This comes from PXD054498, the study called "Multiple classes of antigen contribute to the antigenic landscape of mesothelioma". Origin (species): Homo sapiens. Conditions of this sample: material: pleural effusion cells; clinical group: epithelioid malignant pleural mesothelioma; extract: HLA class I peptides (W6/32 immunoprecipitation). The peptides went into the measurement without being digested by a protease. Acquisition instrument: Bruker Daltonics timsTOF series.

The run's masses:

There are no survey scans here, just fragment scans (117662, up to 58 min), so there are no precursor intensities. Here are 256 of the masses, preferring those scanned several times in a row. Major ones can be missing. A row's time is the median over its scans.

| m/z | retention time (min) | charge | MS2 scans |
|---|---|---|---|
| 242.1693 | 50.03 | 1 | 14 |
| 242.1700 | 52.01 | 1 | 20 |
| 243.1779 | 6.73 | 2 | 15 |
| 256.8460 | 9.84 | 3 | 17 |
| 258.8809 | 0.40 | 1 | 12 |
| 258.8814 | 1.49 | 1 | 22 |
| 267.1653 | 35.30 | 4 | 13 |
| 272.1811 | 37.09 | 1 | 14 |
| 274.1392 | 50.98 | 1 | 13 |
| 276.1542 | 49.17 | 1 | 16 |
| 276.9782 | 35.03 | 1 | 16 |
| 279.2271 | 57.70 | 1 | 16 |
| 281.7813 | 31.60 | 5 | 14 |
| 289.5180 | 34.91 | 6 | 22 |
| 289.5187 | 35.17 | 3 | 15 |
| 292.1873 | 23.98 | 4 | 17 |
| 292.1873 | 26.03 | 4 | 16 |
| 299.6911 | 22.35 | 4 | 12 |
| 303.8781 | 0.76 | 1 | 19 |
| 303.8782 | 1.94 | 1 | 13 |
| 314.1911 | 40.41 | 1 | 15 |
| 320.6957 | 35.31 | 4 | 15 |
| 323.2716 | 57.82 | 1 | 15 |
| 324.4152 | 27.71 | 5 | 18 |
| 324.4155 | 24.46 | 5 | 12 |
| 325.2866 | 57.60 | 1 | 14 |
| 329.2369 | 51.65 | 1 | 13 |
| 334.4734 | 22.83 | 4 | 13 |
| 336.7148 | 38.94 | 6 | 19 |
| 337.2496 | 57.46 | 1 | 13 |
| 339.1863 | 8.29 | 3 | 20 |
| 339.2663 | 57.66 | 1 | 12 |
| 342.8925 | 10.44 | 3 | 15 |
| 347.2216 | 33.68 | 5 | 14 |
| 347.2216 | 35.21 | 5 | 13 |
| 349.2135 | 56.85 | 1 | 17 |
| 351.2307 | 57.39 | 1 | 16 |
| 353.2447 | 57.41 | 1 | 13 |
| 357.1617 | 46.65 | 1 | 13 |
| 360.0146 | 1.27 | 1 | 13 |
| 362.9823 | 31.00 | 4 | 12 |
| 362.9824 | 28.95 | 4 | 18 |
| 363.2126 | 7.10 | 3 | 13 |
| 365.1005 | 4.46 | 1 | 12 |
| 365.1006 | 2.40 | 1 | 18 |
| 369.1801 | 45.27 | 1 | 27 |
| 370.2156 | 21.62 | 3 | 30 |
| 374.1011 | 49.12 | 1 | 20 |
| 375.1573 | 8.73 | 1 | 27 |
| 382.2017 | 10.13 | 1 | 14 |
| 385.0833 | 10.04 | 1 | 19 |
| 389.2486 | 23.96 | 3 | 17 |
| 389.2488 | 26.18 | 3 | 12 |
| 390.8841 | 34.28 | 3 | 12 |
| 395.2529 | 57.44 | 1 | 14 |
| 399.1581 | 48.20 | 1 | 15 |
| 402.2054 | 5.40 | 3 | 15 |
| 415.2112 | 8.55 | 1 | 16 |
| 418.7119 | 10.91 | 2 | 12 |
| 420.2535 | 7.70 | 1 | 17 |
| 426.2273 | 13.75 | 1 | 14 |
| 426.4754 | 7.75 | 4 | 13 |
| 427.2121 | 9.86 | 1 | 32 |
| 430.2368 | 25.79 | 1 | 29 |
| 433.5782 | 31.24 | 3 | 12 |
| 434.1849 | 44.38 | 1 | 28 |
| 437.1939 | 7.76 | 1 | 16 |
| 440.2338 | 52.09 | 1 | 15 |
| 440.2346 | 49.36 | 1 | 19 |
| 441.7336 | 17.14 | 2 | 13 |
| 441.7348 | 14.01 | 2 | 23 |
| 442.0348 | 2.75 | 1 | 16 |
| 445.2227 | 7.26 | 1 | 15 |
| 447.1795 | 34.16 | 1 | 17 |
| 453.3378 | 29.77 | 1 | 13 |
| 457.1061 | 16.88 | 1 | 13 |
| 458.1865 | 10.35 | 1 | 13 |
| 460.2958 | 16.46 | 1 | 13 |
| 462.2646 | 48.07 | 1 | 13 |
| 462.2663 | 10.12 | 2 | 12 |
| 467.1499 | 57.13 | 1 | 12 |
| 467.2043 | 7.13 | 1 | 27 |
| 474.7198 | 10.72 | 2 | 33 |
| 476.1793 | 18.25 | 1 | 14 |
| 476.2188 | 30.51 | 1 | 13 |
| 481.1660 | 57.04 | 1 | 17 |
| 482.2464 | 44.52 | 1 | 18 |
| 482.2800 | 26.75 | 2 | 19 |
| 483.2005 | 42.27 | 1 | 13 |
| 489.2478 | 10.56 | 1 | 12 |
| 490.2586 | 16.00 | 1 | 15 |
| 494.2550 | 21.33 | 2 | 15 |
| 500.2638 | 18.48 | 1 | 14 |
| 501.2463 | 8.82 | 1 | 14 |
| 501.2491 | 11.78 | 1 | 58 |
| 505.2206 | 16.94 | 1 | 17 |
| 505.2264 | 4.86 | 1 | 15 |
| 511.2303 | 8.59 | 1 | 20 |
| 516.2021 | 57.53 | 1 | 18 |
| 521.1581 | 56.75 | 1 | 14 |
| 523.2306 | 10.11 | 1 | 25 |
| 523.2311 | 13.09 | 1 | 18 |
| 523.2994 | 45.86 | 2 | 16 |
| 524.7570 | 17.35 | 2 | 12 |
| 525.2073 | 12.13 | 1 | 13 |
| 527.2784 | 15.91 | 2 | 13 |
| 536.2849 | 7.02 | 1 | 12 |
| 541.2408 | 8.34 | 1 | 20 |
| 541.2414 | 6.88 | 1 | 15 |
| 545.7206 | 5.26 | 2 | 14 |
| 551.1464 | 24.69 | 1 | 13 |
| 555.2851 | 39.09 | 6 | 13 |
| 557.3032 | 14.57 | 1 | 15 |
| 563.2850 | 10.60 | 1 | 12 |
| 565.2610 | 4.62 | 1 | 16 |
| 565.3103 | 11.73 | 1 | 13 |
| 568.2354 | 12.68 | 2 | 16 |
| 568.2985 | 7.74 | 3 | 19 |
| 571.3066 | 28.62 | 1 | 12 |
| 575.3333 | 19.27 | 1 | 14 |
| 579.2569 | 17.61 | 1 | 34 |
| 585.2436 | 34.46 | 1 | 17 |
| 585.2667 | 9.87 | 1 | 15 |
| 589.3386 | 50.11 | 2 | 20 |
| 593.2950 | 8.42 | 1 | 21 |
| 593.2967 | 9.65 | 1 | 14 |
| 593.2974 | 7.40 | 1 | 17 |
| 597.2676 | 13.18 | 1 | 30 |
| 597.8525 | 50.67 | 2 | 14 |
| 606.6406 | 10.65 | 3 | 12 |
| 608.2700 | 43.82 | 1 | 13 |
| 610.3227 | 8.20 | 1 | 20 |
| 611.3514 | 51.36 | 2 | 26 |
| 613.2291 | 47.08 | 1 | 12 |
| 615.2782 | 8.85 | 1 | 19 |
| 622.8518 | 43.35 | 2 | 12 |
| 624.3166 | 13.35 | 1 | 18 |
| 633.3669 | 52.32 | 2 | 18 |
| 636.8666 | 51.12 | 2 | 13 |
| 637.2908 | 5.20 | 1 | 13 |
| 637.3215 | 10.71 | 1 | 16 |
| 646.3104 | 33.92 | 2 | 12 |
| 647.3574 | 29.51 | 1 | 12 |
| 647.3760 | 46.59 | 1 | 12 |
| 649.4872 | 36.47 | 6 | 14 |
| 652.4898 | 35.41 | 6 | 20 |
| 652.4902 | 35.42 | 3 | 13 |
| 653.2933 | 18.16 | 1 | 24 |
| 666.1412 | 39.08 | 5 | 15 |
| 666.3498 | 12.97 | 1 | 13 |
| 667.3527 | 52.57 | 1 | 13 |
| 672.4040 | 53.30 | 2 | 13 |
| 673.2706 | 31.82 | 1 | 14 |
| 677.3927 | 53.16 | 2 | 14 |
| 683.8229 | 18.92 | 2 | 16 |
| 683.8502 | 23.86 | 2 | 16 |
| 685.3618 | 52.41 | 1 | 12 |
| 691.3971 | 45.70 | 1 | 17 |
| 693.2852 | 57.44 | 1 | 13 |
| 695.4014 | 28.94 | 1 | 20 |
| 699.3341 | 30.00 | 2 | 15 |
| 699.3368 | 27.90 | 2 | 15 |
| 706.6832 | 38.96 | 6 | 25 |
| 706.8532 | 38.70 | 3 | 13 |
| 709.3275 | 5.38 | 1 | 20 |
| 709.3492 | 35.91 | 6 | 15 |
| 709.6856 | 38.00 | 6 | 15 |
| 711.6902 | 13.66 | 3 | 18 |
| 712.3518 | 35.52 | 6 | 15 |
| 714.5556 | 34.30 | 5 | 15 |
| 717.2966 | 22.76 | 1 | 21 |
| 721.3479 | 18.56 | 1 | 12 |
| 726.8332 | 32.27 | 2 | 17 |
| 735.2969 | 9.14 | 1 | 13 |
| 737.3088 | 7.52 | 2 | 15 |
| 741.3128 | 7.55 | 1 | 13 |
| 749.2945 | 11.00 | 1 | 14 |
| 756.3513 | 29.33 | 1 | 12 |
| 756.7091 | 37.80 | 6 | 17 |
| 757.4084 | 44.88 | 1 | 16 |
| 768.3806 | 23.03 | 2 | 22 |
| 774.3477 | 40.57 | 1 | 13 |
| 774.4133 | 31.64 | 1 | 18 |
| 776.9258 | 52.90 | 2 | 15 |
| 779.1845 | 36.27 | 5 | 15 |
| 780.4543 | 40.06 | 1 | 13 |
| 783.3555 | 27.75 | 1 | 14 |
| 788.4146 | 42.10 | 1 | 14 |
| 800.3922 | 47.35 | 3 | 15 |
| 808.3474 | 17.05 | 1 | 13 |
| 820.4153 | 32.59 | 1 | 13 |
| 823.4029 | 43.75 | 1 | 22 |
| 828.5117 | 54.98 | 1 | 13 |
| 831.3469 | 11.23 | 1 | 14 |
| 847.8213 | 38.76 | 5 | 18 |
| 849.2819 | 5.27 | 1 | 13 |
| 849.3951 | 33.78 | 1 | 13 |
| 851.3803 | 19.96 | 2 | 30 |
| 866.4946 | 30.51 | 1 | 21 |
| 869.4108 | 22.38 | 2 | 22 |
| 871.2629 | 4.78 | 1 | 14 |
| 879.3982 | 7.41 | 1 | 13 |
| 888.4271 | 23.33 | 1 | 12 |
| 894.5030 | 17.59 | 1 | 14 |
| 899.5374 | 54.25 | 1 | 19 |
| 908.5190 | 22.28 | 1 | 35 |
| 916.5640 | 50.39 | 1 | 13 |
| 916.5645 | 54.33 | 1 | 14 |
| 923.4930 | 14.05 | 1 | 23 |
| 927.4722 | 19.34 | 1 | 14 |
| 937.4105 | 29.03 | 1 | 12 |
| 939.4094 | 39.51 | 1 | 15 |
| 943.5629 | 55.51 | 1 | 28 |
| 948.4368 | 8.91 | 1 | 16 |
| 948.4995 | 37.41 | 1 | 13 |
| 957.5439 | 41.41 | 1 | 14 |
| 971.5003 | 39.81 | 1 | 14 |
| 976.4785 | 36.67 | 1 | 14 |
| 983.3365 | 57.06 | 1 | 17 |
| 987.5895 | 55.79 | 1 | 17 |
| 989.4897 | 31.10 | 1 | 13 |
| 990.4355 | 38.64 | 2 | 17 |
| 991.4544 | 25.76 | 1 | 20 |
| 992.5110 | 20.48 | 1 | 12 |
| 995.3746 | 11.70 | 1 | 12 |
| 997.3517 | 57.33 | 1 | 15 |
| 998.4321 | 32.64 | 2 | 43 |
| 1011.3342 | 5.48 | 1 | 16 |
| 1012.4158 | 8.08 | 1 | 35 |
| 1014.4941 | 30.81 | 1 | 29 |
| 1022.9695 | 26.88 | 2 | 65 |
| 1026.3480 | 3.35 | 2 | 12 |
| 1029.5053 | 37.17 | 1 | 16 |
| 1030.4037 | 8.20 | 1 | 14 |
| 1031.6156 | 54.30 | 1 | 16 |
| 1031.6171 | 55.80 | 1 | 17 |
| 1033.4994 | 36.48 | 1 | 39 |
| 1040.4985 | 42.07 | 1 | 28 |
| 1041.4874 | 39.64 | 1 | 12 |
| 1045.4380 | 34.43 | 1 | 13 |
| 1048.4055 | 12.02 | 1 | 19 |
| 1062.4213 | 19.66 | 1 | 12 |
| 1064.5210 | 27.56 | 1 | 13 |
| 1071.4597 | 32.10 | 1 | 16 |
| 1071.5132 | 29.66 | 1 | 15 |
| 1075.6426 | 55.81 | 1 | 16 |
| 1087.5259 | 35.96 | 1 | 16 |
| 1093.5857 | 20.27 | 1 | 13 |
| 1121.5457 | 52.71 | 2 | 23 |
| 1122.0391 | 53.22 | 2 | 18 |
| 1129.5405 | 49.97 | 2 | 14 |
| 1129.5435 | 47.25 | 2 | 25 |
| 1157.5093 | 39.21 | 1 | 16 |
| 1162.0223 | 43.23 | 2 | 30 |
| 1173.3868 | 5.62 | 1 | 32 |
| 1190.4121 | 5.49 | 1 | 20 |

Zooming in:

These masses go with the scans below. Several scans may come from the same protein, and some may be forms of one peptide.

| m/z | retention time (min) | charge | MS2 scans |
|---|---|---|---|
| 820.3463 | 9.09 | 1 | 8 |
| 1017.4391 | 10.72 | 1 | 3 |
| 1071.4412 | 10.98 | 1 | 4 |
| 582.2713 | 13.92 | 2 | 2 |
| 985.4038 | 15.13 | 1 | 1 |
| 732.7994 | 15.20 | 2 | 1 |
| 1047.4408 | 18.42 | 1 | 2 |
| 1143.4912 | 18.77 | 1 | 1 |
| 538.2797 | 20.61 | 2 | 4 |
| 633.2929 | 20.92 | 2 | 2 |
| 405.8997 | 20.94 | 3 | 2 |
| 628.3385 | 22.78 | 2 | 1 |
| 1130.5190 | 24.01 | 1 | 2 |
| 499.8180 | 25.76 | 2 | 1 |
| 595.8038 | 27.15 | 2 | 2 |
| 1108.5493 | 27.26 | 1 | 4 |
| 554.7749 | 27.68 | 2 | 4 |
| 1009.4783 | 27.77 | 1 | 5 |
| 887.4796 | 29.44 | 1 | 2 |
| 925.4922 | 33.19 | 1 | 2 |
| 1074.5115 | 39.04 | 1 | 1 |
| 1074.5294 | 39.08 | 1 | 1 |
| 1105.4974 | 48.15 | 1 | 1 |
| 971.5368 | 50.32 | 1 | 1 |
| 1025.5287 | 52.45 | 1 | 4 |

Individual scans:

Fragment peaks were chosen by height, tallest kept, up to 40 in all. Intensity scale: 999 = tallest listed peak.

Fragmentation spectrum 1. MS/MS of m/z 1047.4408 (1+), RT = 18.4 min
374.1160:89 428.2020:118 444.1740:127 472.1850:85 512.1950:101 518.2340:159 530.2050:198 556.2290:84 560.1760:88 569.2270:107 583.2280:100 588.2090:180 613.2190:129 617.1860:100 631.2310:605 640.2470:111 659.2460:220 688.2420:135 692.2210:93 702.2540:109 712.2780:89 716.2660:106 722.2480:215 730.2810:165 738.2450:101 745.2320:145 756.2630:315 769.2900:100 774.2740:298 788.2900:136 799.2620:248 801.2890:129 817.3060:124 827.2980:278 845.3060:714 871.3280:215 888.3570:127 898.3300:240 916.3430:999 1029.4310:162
Potential peptides:
- GEVDEEDAAL | 0.99
Fragment assignments:
DEE internal 374.1160
b5-H2O+ 512.1950
y5+ 518.2340
b5+ 530.2050
b6+ 659.2460
b7-H2O+ 756.2630
b7+ 774.2740
a8+ 817.3060
b8-H2O+ 827.2980
b8+ 845.3060
a9+ 888.3570
b9-H2O+ 898.3300
b9+ 916.3430
p-H2O+ 1029.4310

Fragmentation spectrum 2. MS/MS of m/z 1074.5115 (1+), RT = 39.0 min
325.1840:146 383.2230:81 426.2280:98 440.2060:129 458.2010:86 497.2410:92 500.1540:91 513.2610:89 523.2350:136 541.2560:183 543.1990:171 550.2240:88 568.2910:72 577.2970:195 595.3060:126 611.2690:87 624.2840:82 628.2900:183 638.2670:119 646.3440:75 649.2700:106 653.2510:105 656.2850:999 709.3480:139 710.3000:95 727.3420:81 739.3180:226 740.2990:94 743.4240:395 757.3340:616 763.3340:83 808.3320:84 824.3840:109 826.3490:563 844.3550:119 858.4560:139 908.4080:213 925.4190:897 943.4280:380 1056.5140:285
Potential peptides:
- SEDPNLTSVL | 0.90
Fragment assignments:
PNL internal 325.1840
PNLT internal 426.2280
DPNL internal 440.2060
PNLTS internal 513.2610
b5+ 543.1990
a6+ 628.2900
b6-H2O+ 638.2670
b6+ 656.2850
b7-H2O+ 739.3180
b7-NH3+ 740.2990
y7+ 743.4240
b7+ 757.3340
b8-H2O+ 826.3490
b8+ 844.3550
y8+ 858.4560
b9-H2O+ 925.4190
b9+ 943.4280
p-H2O+ 1056.5140

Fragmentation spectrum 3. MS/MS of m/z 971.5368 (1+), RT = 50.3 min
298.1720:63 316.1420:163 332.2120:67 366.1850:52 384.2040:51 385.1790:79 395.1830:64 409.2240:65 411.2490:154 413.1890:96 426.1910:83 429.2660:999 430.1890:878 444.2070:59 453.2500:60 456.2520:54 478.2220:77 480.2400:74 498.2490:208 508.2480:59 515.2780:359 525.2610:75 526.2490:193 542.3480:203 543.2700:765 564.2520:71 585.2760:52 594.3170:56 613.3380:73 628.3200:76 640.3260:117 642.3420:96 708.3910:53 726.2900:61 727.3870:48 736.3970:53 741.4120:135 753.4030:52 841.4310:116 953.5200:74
Potential peptides:
- SEVNIPLSL | 0.99
Fragment assignments:
PLS internal 298.1720
b3+ 316.1420
y3+ 332.2120
y4-H2O+ 411.2490
y4+ 429.2660
b4+ 430.1890
a5+ 515.2780
b5-H2O+ 525.2610
b5-NH3+ 526.2490
y5+ 542.3480
b5+ 543.2700
b6+ 640.3260
b7+ 753.4030
p-H2O+ 953.5200

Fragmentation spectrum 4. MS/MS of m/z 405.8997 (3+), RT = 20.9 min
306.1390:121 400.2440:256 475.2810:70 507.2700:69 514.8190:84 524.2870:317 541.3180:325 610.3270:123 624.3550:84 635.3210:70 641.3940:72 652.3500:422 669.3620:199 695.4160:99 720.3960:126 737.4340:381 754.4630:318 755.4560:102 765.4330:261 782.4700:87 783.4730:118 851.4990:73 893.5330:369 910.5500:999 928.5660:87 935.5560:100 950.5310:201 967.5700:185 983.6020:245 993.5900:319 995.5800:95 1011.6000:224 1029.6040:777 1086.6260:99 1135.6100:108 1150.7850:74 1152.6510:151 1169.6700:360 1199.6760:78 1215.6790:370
Potential peptides:
- RLRDQIKTW | 0.99
Fragment assignments:
y2+ 306.1390
b4-NH3+ 524.2870
b4+ 541.3180
b5-NH3+ 652.3500
b5+ 669.3620
a6+ 754.4630
a6+ 13C 755.4560
b6-NH3+ 765.4330
b6+ 782.4700
b7-NH3+ 893.5330
b7+ 910.5500
a8+ 983.6020
b8-H2O+ 993.5900
b8+ 1011.6000
p+ 1215.6790

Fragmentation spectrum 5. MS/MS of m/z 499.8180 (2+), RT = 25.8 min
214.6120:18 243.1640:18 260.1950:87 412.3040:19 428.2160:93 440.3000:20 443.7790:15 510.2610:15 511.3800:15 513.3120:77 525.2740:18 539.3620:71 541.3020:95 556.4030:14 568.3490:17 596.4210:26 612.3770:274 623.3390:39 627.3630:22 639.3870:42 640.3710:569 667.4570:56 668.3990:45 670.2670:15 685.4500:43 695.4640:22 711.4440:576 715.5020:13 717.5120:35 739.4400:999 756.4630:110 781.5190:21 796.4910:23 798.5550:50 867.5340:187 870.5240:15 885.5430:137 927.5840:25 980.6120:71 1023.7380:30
Potential peptides:
- AEARLVVKL | 0.99
Fragment assignments:
b4++ 214.6120
y2-NH3+ 243.1640
y2+ 260.1950
b4+ 428.2160
ARLV internal 440.3000
a5+ 513.3120
b5+ 541.3020
a6+ 612.3770
b6-NH3+ 623.3390
b6+ 640.3710
a7+ 711.4440
b7+ 739.4400
y7-NH3+ 781.5190
y7+ 798.5550
b8+ 867.5340
y8+ 927.5840

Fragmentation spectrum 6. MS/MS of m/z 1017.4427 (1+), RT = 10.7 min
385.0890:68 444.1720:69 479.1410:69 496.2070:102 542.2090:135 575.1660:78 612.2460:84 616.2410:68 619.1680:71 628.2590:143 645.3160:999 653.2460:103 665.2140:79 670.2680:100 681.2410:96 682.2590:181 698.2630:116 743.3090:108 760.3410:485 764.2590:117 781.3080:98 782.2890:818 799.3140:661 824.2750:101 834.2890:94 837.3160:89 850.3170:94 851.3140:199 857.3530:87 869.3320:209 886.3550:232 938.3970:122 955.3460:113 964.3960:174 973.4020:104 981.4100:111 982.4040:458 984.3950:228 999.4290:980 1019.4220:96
Potential peptides:
- QEDPNNTSL | 0.99
Fragment assignments:
y6+ 645.3160
a6+ 670.2680
b6-NH3+ 681.2410
b6+ 698.2630
y7-NH3+ 743.3090
y7+ 760.3410
b7-H2O+ 781.3080
b7-NH3+ 782.2890
b7+ 799.3140
b8+ 886.3550
p-H2O+ 999.4290

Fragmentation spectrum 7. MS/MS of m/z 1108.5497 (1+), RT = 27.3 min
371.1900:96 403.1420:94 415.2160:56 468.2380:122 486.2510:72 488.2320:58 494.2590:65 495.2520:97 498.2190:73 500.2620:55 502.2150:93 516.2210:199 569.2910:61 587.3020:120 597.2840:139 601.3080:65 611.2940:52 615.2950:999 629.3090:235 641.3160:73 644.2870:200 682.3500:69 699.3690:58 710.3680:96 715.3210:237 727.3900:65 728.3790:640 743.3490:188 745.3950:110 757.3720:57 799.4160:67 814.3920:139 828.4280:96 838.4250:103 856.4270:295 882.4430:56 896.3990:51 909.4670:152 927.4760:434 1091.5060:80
Potential peptides:
- VIDSAELQAY | 0.99
Fragment assignments:
ELQ internal 371.1900
DSAE internal 403.1420
b4+ 415.2160
b5-H2O+ 468.2380
b5+ 486.2510
y4+ 494.2590
a6+ 587.3020
b6-H2O+ 597.2840
b6+ 615.2950
b7-H2O+ 710.3680
b7+ 728.3790
b8-H2O+ 838.4250
b8+ 856.4270
y8+ 896.3990
b9-H2O+ 909.4670
b9+ 927.4760
p-NH3+ 1091.5060

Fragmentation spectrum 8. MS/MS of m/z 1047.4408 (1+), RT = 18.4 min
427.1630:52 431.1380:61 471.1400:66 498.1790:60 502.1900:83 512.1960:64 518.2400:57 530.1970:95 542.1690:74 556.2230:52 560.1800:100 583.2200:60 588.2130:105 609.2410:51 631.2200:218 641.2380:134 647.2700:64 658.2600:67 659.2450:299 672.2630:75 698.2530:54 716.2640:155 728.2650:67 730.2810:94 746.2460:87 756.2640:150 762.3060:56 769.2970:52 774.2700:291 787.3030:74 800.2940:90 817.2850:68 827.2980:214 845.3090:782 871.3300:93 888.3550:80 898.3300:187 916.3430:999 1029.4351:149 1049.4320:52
The same precursor as scan 1 and at about the same time. The peaks in common include that scan's b6+, b7+, b8+, b9+ and y5+.
Potential peptides:
- GEVDEEDAAL | 0.99
Fragment assignments:
b5-H2O+ 512.1960
y5+ 518.2400
b6-H2O+ 641.2380
b6+ 659.2450
b7-H2O+ 756.2640
y7+ 762.3060
b7+ 774.2700
b8-H2O+ 827.2980
b8+ 845.3090
a9+ 888.3550
b9-H2O+ 898.3300
b9+ 916.3430
p-H2O+ 1029.4351

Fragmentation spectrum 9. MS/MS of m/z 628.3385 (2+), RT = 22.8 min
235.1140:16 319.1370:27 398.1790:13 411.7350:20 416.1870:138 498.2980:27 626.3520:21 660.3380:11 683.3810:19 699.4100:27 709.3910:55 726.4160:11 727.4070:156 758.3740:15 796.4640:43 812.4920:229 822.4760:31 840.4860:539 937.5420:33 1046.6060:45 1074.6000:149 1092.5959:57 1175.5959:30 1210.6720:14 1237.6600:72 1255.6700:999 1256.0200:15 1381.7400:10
Potential peptides:
- RVLEAGTLPHY | 0.99
Fragment assignments:
PH internal 235.1140
y2+ 319.1370
y3-H2O+ 398.1790
b8-H2O++ 411.7350
y3+ 416.1870
b4+ 498.2980
b6+ 626.3520
a7+ 699.4100
b7-H2O+ 709.3910
b7+ 727.4070
y7+ 758.3740
a8+ 812.4920
b8-H2O+ 822.4760
b8+ 840.4860
b9+ 937.5420
a10+ 1046.6060
b10+ 1074.6000
p+ 1255.6700

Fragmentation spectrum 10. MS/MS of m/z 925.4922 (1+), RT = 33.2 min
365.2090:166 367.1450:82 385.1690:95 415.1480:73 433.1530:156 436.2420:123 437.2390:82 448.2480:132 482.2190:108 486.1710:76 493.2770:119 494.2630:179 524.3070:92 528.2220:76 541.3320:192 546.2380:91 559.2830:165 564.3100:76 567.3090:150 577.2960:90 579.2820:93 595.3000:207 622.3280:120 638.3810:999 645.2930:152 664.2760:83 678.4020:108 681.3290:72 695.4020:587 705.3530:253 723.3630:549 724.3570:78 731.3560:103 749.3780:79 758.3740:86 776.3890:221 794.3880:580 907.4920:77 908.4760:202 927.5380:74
Potential peptides:
- TEGPPLQAL | 0.99
Fragment assignments:
GPPL internal 365.2090
b4+ 385.1690
b5+ 482.2190
y5-NH3+ 524.3070
y5+ 541.3320
a6+ 567.3090
b6-H2O+ 577.2960
b6+ 595.3000
y6+ 638.3810
y7+ 695.4020
b7-H2O+ 705.3530
b7+ 723.3630
b7+ 13C 724.3570
b8-H2O+ 776.3890
b8+ 794.3880
p-H2O+ 907.4920
p-NH3+ 908.4760

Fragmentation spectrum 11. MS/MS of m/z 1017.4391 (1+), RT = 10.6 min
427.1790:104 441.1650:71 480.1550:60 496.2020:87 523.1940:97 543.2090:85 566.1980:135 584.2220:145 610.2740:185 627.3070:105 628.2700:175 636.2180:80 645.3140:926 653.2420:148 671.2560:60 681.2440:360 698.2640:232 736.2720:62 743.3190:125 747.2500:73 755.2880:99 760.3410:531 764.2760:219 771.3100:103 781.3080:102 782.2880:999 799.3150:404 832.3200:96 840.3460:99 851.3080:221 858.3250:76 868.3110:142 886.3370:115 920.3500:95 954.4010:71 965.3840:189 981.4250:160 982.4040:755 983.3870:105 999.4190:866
Same precursor as scan 6 and at about the same time. Recurring here: scan 6's b6+, b7+, b8+, y6+ and y7+.
Potential peptides:
- QEDPNNTSL | 0.99
Fragment assignments:
DPNN internal 441.1650
b5+ 584.2220
y6-H2O+ 627.3070
y6+ 645.3140
b6-NH3+ 681.2440
b6+ 698.2640
y7-NH3+ 743.3190
y7+ 760.3410
a7+ 771.3100
b7-H2O+ 781.3080
b7-NH3+ 782.2880
b7+ 799.3150
b8+ 886.3370
p-H2O+ 999.4190

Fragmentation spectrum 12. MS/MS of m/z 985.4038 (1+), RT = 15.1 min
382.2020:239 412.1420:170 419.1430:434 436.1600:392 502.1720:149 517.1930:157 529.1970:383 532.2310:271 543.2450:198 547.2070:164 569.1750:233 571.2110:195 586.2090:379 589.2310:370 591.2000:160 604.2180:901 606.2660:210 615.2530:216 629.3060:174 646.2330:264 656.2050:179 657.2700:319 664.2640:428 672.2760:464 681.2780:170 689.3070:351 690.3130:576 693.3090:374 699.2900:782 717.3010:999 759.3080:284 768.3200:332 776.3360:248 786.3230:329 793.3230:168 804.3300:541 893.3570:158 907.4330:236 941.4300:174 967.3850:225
Potential peptides:
- SSDEQGLSY | 0.99
Fragment assignments:
y3+ 382.2020
b4+ 419.1430
b5-H2O+ 529.1970
b5+ 547.2070
b6-H2O+ 586.2090
b6+ 604.2180
a7+ 689.3070
b7-H2O+ 699.2900
b7+ 717.3010
a8+ 776.3360
b8-H2O+ 786.3230
y7-H2O+ 793.3230
b8+ 804.3300
p-H2O+ 967.3850

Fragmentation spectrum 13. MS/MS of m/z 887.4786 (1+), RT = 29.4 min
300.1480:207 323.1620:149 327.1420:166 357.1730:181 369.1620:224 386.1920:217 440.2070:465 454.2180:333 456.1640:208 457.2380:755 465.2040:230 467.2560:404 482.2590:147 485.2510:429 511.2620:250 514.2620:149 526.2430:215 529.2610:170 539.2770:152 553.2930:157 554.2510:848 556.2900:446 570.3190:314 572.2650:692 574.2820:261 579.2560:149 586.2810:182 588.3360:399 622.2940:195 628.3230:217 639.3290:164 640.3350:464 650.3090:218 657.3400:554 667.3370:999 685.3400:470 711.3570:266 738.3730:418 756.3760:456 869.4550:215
Potential peptides:
- AEVQGSLAL | 0.80
- LEGGSQLAL | 0.10
Fragment assignments (best match):
b3+ 300.1480
EVQ internal 357.1730
a5+ 457.2380
b5+ 485.2510
b6-H2O+ 554.2510
y6-H2O+ 570.3190
b6+ 572.2650
y6+ 588.3360
a7+ 657.3400
b7-H2O+ 667.3370
b7+ 685.3400
b8-H2O+ 738.3730
b8+ 756.3760
p-H2O+ 869.4550

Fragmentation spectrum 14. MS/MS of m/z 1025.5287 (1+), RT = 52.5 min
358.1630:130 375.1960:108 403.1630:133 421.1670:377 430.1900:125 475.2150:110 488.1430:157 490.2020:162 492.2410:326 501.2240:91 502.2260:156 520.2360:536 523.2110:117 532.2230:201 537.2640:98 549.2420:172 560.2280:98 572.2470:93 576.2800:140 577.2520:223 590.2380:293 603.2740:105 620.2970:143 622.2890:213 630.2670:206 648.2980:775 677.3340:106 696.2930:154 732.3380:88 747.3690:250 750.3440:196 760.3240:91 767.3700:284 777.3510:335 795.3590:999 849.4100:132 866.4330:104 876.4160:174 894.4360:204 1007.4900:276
Potential peptides:
- FASDVQFVL | 0.99
Fragment assignments:
VQF internal 375.1960
b4-H2O+ 403.1630
b4+ 421.1670
SDVQ internal 430.1900
a5+ 492.2410
b5-H2O+ 502.2260
b5+ 520.2360
a6+ 620.2970
b6+ 648.2980
a7+ 767.3700
b7-H2O+ 777.3510
b7+ 795.3590
a8+ 866.4330
b8-H2O+ 876.4160
b8+ 894.4360
p-H2O+ 1007.4900

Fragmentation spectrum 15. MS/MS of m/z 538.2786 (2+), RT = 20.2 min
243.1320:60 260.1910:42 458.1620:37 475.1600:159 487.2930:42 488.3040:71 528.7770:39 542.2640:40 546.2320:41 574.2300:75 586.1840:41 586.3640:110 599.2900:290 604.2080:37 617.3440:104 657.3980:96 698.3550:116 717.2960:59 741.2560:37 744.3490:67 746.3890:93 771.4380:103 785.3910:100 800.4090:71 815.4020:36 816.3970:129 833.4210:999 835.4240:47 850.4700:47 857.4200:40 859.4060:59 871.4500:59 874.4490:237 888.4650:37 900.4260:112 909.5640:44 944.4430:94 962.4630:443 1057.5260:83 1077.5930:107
Potential peptides:
- LESEEEVKL | 0.99
Fragment assignments:
b2+ 243.1320
y2+ 260.1910
ESEE internal 475.1600
y4+ 488.3040
y5+ 617.3440
b6+ 717.2960
y6+ 746.3890
y7-H2O+ 815.4020
y7-NH3+ 816.3970
y7+ 833.4210
b8+ 944.4430
y8+ 962.4630
Further peaks fit a co-eluting peptide: SSDSVGGFRY, charge 2, m/z 537.74; its peaks: y4+ 542.2640, y5+ 599.2900, y6+ 698.3550, y7+ 785.3910, y8+ 900.4260

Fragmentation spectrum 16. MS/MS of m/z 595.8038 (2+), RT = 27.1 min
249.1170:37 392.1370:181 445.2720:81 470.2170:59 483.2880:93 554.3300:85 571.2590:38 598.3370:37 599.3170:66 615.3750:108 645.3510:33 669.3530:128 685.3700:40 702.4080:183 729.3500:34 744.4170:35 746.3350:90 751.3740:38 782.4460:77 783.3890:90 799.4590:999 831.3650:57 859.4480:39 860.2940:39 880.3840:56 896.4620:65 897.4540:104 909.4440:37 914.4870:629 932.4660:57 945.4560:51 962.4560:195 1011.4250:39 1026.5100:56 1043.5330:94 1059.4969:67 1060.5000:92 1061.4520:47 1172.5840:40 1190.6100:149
Potential peptides:
- FEDPSGLKANL | 0.99
Fragment assignments:
a2+ 249.1170
b3+ 392.1370
y4+ 445.2720
PSGLK internal 483.2880
PSGLKA internal 554.3300
y6+ 615.3750
y7+ 702.4080
b7+ 746.3350
y8+ 799.4590
y9-NH3+ 897.4540
y9+ 914.4870
b9+ 945.4560
y10-NH3+ 1026.5100
y10+ 1043.5330
b10+ 1059.4969

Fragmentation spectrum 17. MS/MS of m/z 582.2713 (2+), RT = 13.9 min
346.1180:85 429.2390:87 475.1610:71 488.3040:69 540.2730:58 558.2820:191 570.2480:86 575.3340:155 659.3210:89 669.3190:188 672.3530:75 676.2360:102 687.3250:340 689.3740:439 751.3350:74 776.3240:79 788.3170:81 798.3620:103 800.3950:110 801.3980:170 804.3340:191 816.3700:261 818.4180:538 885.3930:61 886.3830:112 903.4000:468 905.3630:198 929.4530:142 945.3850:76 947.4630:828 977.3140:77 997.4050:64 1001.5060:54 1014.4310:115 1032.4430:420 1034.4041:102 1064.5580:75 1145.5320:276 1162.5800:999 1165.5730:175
Potential peptides:
- SEEENSKVEL | 0.99
Fragment assignments:
b3+ 346.1180
NSKV internal 429.2390
b4+ 475.1610
y4+ 488.3040
y5+ 575.3340
y6-NH3+ 672.3530
b6+ 676.2360
y6+ 689.3740
a7+ 776.3240
y7-H2O+ 800.3950
y7-NH3+ 801.3980
b7+ 804.3340
y7+ 818.4180
b8-H2O+ 885.3930
b8-NH3+ 886.3830
b8+ 903.4000
y8-H2O+ 929.4530
y8+ 947.4630
b9-H2O+ 1014.4310
b9+ 1032.4430

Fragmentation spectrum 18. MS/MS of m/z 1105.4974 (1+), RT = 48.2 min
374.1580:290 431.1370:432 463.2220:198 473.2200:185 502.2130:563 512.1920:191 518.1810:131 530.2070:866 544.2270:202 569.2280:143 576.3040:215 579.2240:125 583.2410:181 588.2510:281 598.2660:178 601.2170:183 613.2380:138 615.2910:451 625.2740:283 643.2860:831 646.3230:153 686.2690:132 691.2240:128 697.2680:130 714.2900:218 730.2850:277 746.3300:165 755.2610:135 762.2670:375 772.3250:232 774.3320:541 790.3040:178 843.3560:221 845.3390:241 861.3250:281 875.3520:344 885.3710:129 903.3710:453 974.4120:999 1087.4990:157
Potential peptides:
- GEEDVIMEAL | 0.99
Fragment assignments:
b4+ 431.1370
y4+ 463.2220
a5+ 502.2130
b5-H2O+ 512.1920
b5+ 530.2070
y5+ 576.3040
a6+ 615.2910
b6-H2O+ 625.2740
b6+ 643.2860
a7+ 746.3300
b7+ 774.3320
b8-H2O+ 885.3710
b8+ 903.3710
b9+ 974.4120
p-H2O+ 1087.4990

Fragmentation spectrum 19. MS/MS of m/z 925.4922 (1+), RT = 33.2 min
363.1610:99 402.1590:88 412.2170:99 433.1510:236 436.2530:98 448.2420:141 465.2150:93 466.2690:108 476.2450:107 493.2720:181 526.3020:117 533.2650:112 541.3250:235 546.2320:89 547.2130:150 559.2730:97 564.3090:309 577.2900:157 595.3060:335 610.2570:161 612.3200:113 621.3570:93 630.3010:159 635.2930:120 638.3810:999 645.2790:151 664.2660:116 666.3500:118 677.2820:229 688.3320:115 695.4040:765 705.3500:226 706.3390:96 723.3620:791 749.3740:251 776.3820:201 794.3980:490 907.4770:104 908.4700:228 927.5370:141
The same precursor as scan 10 and at about the same time. The peaks in common include that scan's b6+, b7+, b8+, y5+, y6+ and y7+.
Potential peptides:
- TEGPPLQAL | 0.99
Fragment assignments:
PPLQ internal 436.2530
y5+ 541.3250
b6-H2O+ 577.2900
b6+ 595.3060
y6-NH3+ 621.3570
y6+ 638.3810
y7+ 695.4040
b7-H2O+ 705.3500
b7-NH3+ 706.3390
b7+ 723.3620
b8-H2O+ 776.3820
b8+ 794.3980
p-H2O+ 907.4770
p-NH3+ 908.4700

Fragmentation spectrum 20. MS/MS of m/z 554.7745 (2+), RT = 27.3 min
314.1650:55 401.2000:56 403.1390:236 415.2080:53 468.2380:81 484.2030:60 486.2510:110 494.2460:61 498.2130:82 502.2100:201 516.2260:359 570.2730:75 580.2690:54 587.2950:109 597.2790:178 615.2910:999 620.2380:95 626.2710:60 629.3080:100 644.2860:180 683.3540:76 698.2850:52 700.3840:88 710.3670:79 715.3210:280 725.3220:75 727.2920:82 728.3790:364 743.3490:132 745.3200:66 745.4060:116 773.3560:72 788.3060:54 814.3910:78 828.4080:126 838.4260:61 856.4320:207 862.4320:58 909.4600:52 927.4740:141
The same neutral mass as scan 7, at another charge and at about the same time. Shared peaks include that scan's b4+, b5+, b6+, b7+, b8+ and b9+.
Potential peptides:
- VIDSAELQAY | 0.99
Fragment assignments:
AEL internal 314.1650
SAEL internal 401.2000
DSAE internal 403.1390
b4+ 415.2080
b5-H2O+ 468.2380
b5+ 486.2510
y4+ 494.2460
a6+ 587.2950
b6-H2O+ 597.2790
b6+ 615.2910
a7+ 700.3840
b7-H2O+ 710.3670
b7+ 728.3790
b8-H2O+ 838.4260
b8+ 856.4320
b9-H2O+ 909.4600
b9+ 927.4740

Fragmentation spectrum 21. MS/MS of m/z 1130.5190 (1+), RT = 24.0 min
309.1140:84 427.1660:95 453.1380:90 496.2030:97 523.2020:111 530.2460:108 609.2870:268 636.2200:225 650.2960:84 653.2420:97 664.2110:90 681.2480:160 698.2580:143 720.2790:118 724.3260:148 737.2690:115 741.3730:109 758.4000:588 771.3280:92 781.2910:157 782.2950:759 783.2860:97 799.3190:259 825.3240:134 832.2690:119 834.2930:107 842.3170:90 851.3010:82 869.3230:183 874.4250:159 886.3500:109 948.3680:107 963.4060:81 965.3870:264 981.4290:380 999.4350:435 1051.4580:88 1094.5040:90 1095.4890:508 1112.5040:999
Against scan 6, this peptide measures about 113.08 Da heavier. The peaks in common include scan 6's b7+ and b8+. Moved by the same mass: that scan's y6+ to 758.4000 (y7+ here).
Potential peptides:
- QEDPNNTSLL | 0.99
Fragment assignments:
b6-NH3+ 681.2480
y7-NH3+ 741.3730
y7+ 758.4000
a7+ 771.3280
b7-NH3+ 782.2950
b7-NH3+ 13C 783.2860
b7+ 799.3190
b8-NH3+ 869.3230
b8+ 886.3500
b9-H2O+ 981.4290
b9+ 999.4350

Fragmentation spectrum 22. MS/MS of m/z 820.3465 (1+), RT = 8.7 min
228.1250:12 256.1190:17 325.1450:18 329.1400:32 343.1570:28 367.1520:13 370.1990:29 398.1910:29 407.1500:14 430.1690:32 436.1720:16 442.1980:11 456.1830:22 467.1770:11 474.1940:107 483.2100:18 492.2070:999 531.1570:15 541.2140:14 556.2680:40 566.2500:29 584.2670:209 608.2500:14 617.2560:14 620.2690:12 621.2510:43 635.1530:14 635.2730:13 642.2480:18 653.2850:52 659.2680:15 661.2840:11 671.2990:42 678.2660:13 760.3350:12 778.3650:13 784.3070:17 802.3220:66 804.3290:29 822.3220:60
Potential peptides:
- AAGEPGTSM | 0.99
Fragment assignments:
b4+ 329.1400
PGTS internal 343.1570
y5-H2O+ 474.1940
b6+ 483.2100
y5+ 492.2070
a7+ 556.2680
b7-H2O+ 566.2500
b7+ 584.2670
y6+ 621.2510
b8-H2O+ 653.2850
b8+ 671.2990
y7+ 678.2660
p-H2O+ 802.3220

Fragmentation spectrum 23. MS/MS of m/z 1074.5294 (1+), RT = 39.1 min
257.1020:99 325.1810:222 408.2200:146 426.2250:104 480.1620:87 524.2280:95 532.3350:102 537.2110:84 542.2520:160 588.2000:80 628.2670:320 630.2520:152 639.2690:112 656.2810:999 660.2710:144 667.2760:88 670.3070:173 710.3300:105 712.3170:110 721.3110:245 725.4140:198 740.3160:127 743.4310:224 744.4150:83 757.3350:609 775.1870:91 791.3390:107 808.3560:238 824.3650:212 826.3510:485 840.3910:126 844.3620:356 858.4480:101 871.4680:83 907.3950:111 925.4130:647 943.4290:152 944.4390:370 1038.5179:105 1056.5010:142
The same precursor as scan 2 and at about the same time. Shared peaks include that scan's b6+, b7+, b8+, b9+, y7+ and y8+.
Potential peptides:
- SEDPNLTSVL | 0.99
Fragment assignments:
PNL internal 325.1810
PNLT internal 426.2250
y5+ 532.3350
b6-NH3+ 639.2690
b6+ 656.2810
y7-H2O+ 725.4140
b7-NH3+ 740.3160
y7+ 743.4310
b7+ 757.3350
b8-H2O+ 826.3510
b8+ 844.3620
y8+ 858.4480
b9-H2O+ 925.4130
b9+ 943.4290
p-H2O+ 1056.5010

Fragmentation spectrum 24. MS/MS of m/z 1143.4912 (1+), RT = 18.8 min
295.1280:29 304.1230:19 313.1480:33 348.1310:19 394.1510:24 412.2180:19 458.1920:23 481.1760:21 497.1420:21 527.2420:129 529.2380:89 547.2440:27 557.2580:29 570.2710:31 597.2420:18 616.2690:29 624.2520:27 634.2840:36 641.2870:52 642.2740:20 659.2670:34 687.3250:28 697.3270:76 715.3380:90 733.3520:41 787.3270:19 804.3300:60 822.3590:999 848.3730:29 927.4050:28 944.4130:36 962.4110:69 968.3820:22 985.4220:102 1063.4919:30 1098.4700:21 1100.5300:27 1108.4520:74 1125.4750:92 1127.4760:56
Potential peptides:
- ASYPGASVDNY | 0.99
Fragment assignments:
PGAS internal 313.1480
PGASV internal 412.2180
b5-H2O+ 458.1920
PGASVD internal 527.2420
b6-H2O+ 529.2380
b6+ 547.2440
y5+ 597.2420
b7-H2O+ 616.2690
b7+ 634.2840
b8-H2O+ 715.3380
b8+ 733.3520
y8-H2O+ 804.3300
y8+ 822.3590
b9+ 848.3730
b10-H2O+ 944.4130
b10+ 962.4110
y9-NH3+ 968.3820
y9+ 985.4220
p-H2O+ 1125.4750

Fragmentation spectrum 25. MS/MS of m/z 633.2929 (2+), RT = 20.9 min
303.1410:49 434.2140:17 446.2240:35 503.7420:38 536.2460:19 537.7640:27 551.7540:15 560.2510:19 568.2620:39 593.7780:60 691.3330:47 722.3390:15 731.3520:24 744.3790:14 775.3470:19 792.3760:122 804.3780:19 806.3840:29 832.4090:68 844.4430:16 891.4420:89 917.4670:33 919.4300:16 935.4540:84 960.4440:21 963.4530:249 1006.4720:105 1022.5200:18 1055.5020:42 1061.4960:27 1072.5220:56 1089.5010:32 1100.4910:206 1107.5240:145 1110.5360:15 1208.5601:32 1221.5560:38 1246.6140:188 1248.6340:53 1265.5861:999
Potential peptides:
- GTTDVTRTMHF | 0.99
Fragment assignments:
y2+ 303.1410
y7++ 446.2240
y8++ 503.7420
y5+ 691.3330
b7+ 731.3520
y6-NH3+ 775.3470
y6+ 792.3760
b8+ 832.4090
y7+ 891.4420
a9+ 935.4540
b9+ 963.4530
y8+ 1006.4720
a10+ 1072.5220
y9-H2O+ 1089.5010
b10+ 1100.4910
y9+ 1107.5240
y10+ 1208.5601
p+ 1265.5861

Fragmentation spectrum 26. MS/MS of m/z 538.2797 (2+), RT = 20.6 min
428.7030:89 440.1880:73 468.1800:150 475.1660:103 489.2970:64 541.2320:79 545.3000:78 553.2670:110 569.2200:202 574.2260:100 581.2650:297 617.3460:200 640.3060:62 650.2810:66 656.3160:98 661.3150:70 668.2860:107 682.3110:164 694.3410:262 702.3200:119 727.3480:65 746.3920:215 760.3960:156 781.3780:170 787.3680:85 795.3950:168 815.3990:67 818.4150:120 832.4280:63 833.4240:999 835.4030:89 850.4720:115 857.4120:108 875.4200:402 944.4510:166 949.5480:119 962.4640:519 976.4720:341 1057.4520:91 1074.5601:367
The same precursor as scan 15 and at about the same time. Shared peaks include scan 15's b8+, y5+, y6+, y7+ and y8+.
Potential peptides:
- LESEEEVKL | 0.98
Fragment assignments:
ESEE internal 475.1660
y5+ 617.3460
y6+ 746.3920
y7-H2O+ 815.3990
y7+ 833.4240
b8+ 944.4510
y8+ 962.4640

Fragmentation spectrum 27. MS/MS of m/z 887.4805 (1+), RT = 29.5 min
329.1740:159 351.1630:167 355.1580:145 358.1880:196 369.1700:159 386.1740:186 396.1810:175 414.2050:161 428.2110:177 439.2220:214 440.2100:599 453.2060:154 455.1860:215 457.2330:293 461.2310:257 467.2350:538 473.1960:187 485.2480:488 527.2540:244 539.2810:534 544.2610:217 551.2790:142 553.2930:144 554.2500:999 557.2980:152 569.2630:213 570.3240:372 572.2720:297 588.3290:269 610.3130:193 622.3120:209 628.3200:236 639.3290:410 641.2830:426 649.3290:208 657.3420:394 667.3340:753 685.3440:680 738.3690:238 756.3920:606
Potential peptides:
- AEVQGSLAL | 0.99
Fragment assignments:
b4+ 428.2110
a5+ 457.2330
b5-H2O+ 467.2350
b5+ 485.2480
b6-H2O+ 554.2500
y6-H2O+ 570.3240
b6+ 572.2720
y6+ 588.3290
b7-H2O+ 667.3340
b7+ 685.3440
b8-H2O+ 738.3690
b8+ 756.3920

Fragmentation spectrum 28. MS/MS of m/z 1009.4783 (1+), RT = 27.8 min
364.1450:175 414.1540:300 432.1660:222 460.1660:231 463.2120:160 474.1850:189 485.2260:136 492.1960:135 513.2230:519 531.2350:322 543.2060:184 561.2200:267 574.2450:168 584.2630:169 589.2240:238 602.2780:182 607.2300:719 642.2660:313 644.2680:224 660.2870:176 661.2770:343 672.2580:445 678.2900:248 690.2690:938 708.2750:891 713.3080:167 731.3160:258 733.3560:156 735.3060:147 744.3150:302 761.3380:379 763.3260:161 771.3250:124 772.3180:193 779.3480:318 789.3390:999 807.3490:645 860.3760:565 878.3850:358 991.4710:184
Potential peptides:
- FESQDTVAL | 0.99
Fragment assignments:
b3+ 364.1450
SQDT internal 432.1660
ESQD internal 460.1660
b4-H2O+ 474.1850
b4+ 492.1960
b5-H2O+ 589.2240
b5+ 607.2300
b6-H2O+ 690.2690
b6+ 708.2750
y7+ 733.3560
a7+ 779.3480
b7-H2O+ 789.3390
b7+ 807.3490
b8-H2O+ 860.3760
b8+ 878.3850
p-H2O+ 991.4710

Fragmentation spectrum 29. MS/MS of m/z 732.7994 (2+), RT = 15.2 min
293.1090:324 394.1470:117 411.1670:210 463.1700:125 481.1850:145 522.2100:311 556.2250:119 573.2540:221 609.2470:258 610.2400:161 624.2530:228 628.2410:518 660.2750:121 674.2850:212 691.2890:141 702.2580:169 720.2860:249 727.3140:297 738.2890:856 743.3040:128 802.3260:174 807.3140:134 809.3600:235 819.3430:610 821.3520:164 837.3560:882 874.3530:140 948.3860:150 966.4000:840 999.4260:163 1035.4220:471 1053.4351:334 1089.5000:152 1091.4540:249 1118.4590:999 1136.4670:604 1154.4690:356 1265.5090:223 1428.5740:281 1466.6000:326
Potential peptides:
- YTEQSEVESTEY | 0.99
Fragment assignments:
y2-H2O+ 293.1090
y4-H2O+ 481.1850
b4+ 522.2100
b5+ 609.2470
y5-H2O+ 610.2400
y5+ 628.2410
b6-H2O+ 720.2860
y6+ 727.3140
b6+ 738.2890
a7+ 809.3600
b7-H2O+ 819.3430
b7+ 837.3560
b8-H2O+ 948.3860
b8+ 966.4000
b9-H2O+ 1035.4220
b9+ 1053.4351
b10-H2O+ 1136.4670
b10+ 1154.4690
b11-H2O+ 1265.5090

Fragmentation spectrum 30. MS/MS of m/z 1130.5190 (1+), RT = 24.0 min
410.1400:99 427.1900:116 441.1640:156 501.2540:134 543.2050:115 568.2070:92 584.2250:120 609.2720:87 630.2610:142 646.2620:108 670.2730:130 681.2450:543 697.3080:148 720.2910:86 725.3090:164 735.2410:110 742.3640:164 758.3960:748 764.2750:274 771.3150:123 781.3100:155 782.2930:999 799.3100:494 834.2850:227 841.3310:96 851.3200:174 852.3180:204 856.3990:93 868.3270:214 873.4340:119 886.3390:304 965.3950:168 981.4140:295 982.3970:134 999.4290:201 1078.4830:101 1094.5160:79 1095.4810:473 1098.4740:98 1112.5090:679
The same precursor as scan 21 and at about the same time. Recurring here: that scan's b7+, b8+, b9+ and y7+.
Potential peptides:
- QEDPNNTSLL | 0.99
Fragment assignments:
PNNT internal 427.1900
DPNN internal 441.1640
b5+ 584.2250
b6-NH3+ 681.2450
y7+ 758.3960
a7+ 771.3150
b7-H2O+ 781.3100
b7-NH3+ 782.2930
b7+ 799.3100
y8-NH3+ 856.3990
b8-H2O+ 868.3270
y8+ 873.4340
b8+ 886.3390
b9-H2O+ 981.4140
b9-NH3+ 982.3970
b9+ 999.4290
p-H2O+ 1112.5090

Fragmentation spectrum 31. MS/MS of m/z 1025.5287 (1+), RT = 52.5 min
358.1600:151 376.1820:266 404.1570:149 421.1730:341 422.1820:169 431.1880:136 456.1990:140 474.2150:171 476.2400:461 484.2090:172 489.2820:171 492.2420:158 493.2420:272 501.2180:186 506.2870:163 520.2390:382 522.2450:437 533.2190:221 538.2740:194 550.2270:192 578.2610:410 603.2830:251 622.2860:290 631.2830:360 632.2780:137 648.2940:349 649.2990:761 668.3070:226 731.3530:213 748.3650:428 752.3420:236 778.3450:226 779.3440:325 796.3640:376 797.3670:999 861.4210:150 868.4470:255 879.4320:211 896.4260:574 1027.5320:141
The same precursor as scan 14 and at about the same time. Recurring here: scan 14's b4+, b5+ and b6+.
Potential peptides:
- FASDVQFVL | 0.90
Fragment assignments:
b4+ 421.1730
b4+ 13C 422.1820
y4-NH3+ 489.2820
a5+ 492.2420
y4+ 506.2870
b5+ 520.2390
b6-NH3+ 631.2830
b6-NH3+ 13C 632.2780
b6+ 648.2940
b7-NH3+ 778.3450
y8-NH3+ 861.4210

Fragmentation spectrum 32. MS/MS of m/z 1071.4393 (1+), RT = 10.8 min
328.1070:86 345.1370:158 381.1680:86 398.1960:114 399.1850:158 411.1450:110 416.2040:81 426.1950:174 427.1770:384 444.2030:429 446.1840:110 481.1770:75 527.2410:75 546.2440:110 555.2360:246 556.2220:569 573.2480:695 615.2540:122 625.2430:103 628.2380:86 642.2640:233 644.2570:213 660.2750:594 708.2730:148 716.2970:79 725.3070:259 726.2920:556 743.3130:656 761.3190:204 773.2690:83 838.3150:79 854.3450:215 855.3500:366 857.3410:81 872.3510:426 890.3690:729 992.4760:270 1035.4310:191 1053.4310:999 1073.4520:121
Relative to scan 29, this peptide measures about 393.15 Da lighter. The peaks in common include scan 29's y5+. Shifted by that mass: that scan's b6+ to 345.1370 (b3+ here), b7+ to 444.2030 (b4+ here), b8+ to 573.2480 (b5+ here), b9+ to 660.2750 (b6+ here), b10+ to 761.3190 (b7+ here).
Potential peptides:
- QSEVESTEY | 0.99
Fragment assignments:
b3+ 345.1370
a4+ 416.2040
b4-H2O+ 426.1950
b4-NH3+ 427.1770
b4+ 444.2030
b5-H2O+ 555.2360
b5-NH3+ 556.2220
b5+ 573.2480
y5+ 628.2380
b6-H2O+ 642.2640
b6+ 660.2750
b7-H2O+ 743.3130
b7+ 761.3190
b8-H2O+ 872.3510
b8+ 890.3690
p-H2O+ 1053.4310

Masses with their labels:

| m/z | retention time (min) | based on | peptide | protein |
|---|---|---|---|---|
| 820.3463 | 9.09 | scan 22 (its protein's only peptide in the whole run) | AAGEPGTSM | RNF20 (rests on one peptide) |
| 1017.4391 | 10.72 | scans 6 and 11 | QEDPNNTSL | NIPBL |
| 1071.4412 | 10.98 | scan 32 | QSEVESTEY | CAPRIN1 |
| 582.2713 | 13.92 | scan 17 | SEEENSKVEL | CASC3 |
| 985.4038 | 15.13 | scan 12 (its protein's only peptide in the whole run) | SSDEQGLSY | IL1RAP (rests on one peptide) |
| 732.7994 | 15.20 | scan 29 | YTEQSEVESTEY | CAPRIN1 |
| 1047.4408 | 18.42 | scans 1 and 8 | GEVDEEDAAL | RIC8A |
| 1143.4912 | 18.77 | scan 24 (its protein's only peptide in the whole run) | ASYPGASVDNY | Putative synaptogyrin-2 like protein (A8MWL6) (or a close relative) (rests on one peptide) |
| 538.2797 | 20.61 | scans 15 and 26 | LESEEEVKL | HNRNPH2 |
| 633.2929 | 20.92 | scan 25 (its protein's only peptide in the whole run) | GTTDVTRTMHF | XPNPEP1 (rests on one peptide) |
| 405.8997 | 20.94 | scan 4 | RLRDQIKTW | CNOT3 |
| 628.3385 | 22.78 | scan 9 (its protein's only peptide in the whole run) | RVLEAGTLPHY | TMEM102 (rests on one peptide) |
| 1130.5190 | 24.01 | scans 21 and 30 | QEDPNNTSLL | NIPBL |
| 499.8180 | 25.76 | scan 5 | AEARLVVKL | RIC8A |
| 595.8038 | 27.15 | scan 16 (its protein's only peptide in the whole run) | FEDPSGLKANL | KCTD9 (rests on one peptide) |
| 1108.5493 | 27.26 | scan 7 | VIDSAELQAY | PRKDC |
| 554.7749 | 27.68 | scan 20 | VIDSAELQAY | PRKDC |
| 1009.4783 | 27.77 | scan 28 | FESQDTVAL | PRKDC |
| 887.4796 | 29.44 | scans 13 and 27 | AEVQGSLAL | RASSF7 |
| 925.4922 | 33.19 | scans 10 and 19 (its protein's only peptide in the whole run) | TEGPPLQAL | TRERF1 (rests on one peptide) |
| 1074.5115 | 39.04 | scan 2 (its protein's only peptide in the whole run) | SEDPNLTSVL | UBE2Q2 (rests on one peptide) |
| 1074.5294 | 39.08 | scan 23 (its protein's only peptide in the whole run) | SEDPNLTSVL | UBE2Q2 (rests on one peptide) |
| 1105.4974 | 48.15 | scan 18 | GEEDVIMEAL | RIC8A |
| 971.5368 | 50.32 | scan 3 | SEVNIPLSL | CNOT3 |
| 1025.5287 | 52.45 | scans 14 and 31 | FASDVQFVL | RASSF7 |

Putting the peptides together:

- Scans 1, 5, 8 and 18: 3 peptides of Chaperone Ric-8A (RIC8A, Q9NPQ8). These scans cover residues 13-22, 136-144 and 238-247 of its 531 residues.
- Scans 3 and 4: 2 peptides of CCR4-NOT transcription complex subunit 3 (CNOT3, O75175). These scans cover residues 57-65 and 589-597 of its 753 residues.
- Scans 6, 11, 21 and 30: 2 peptides of Nipped-B-like protein (NIPBL, Q6KC79). These scans cover residues 2125-2134 of its 2804 residues.
- Scans 7, 20 and 28: 2 peptides of DNA-dependent protein kinase catalytic subunit (PRKDC, P78527). These scans cover residues 1001-1009 and 3433-3442 of its 4128 residues.
- Scans 14, 27 and 31: 2 peptides of Ras association domain-containing protein 7 (RASSF7, Q02833). These scans cover residues 76-84 and 253-261 of its 373 residues. Scan 13 may belong here too.
- Scans 29 and 32: 2 peptides of Caprin-1 (CAPRIN1, Q14444). These scans cover residues 283-294 of its 709 residues.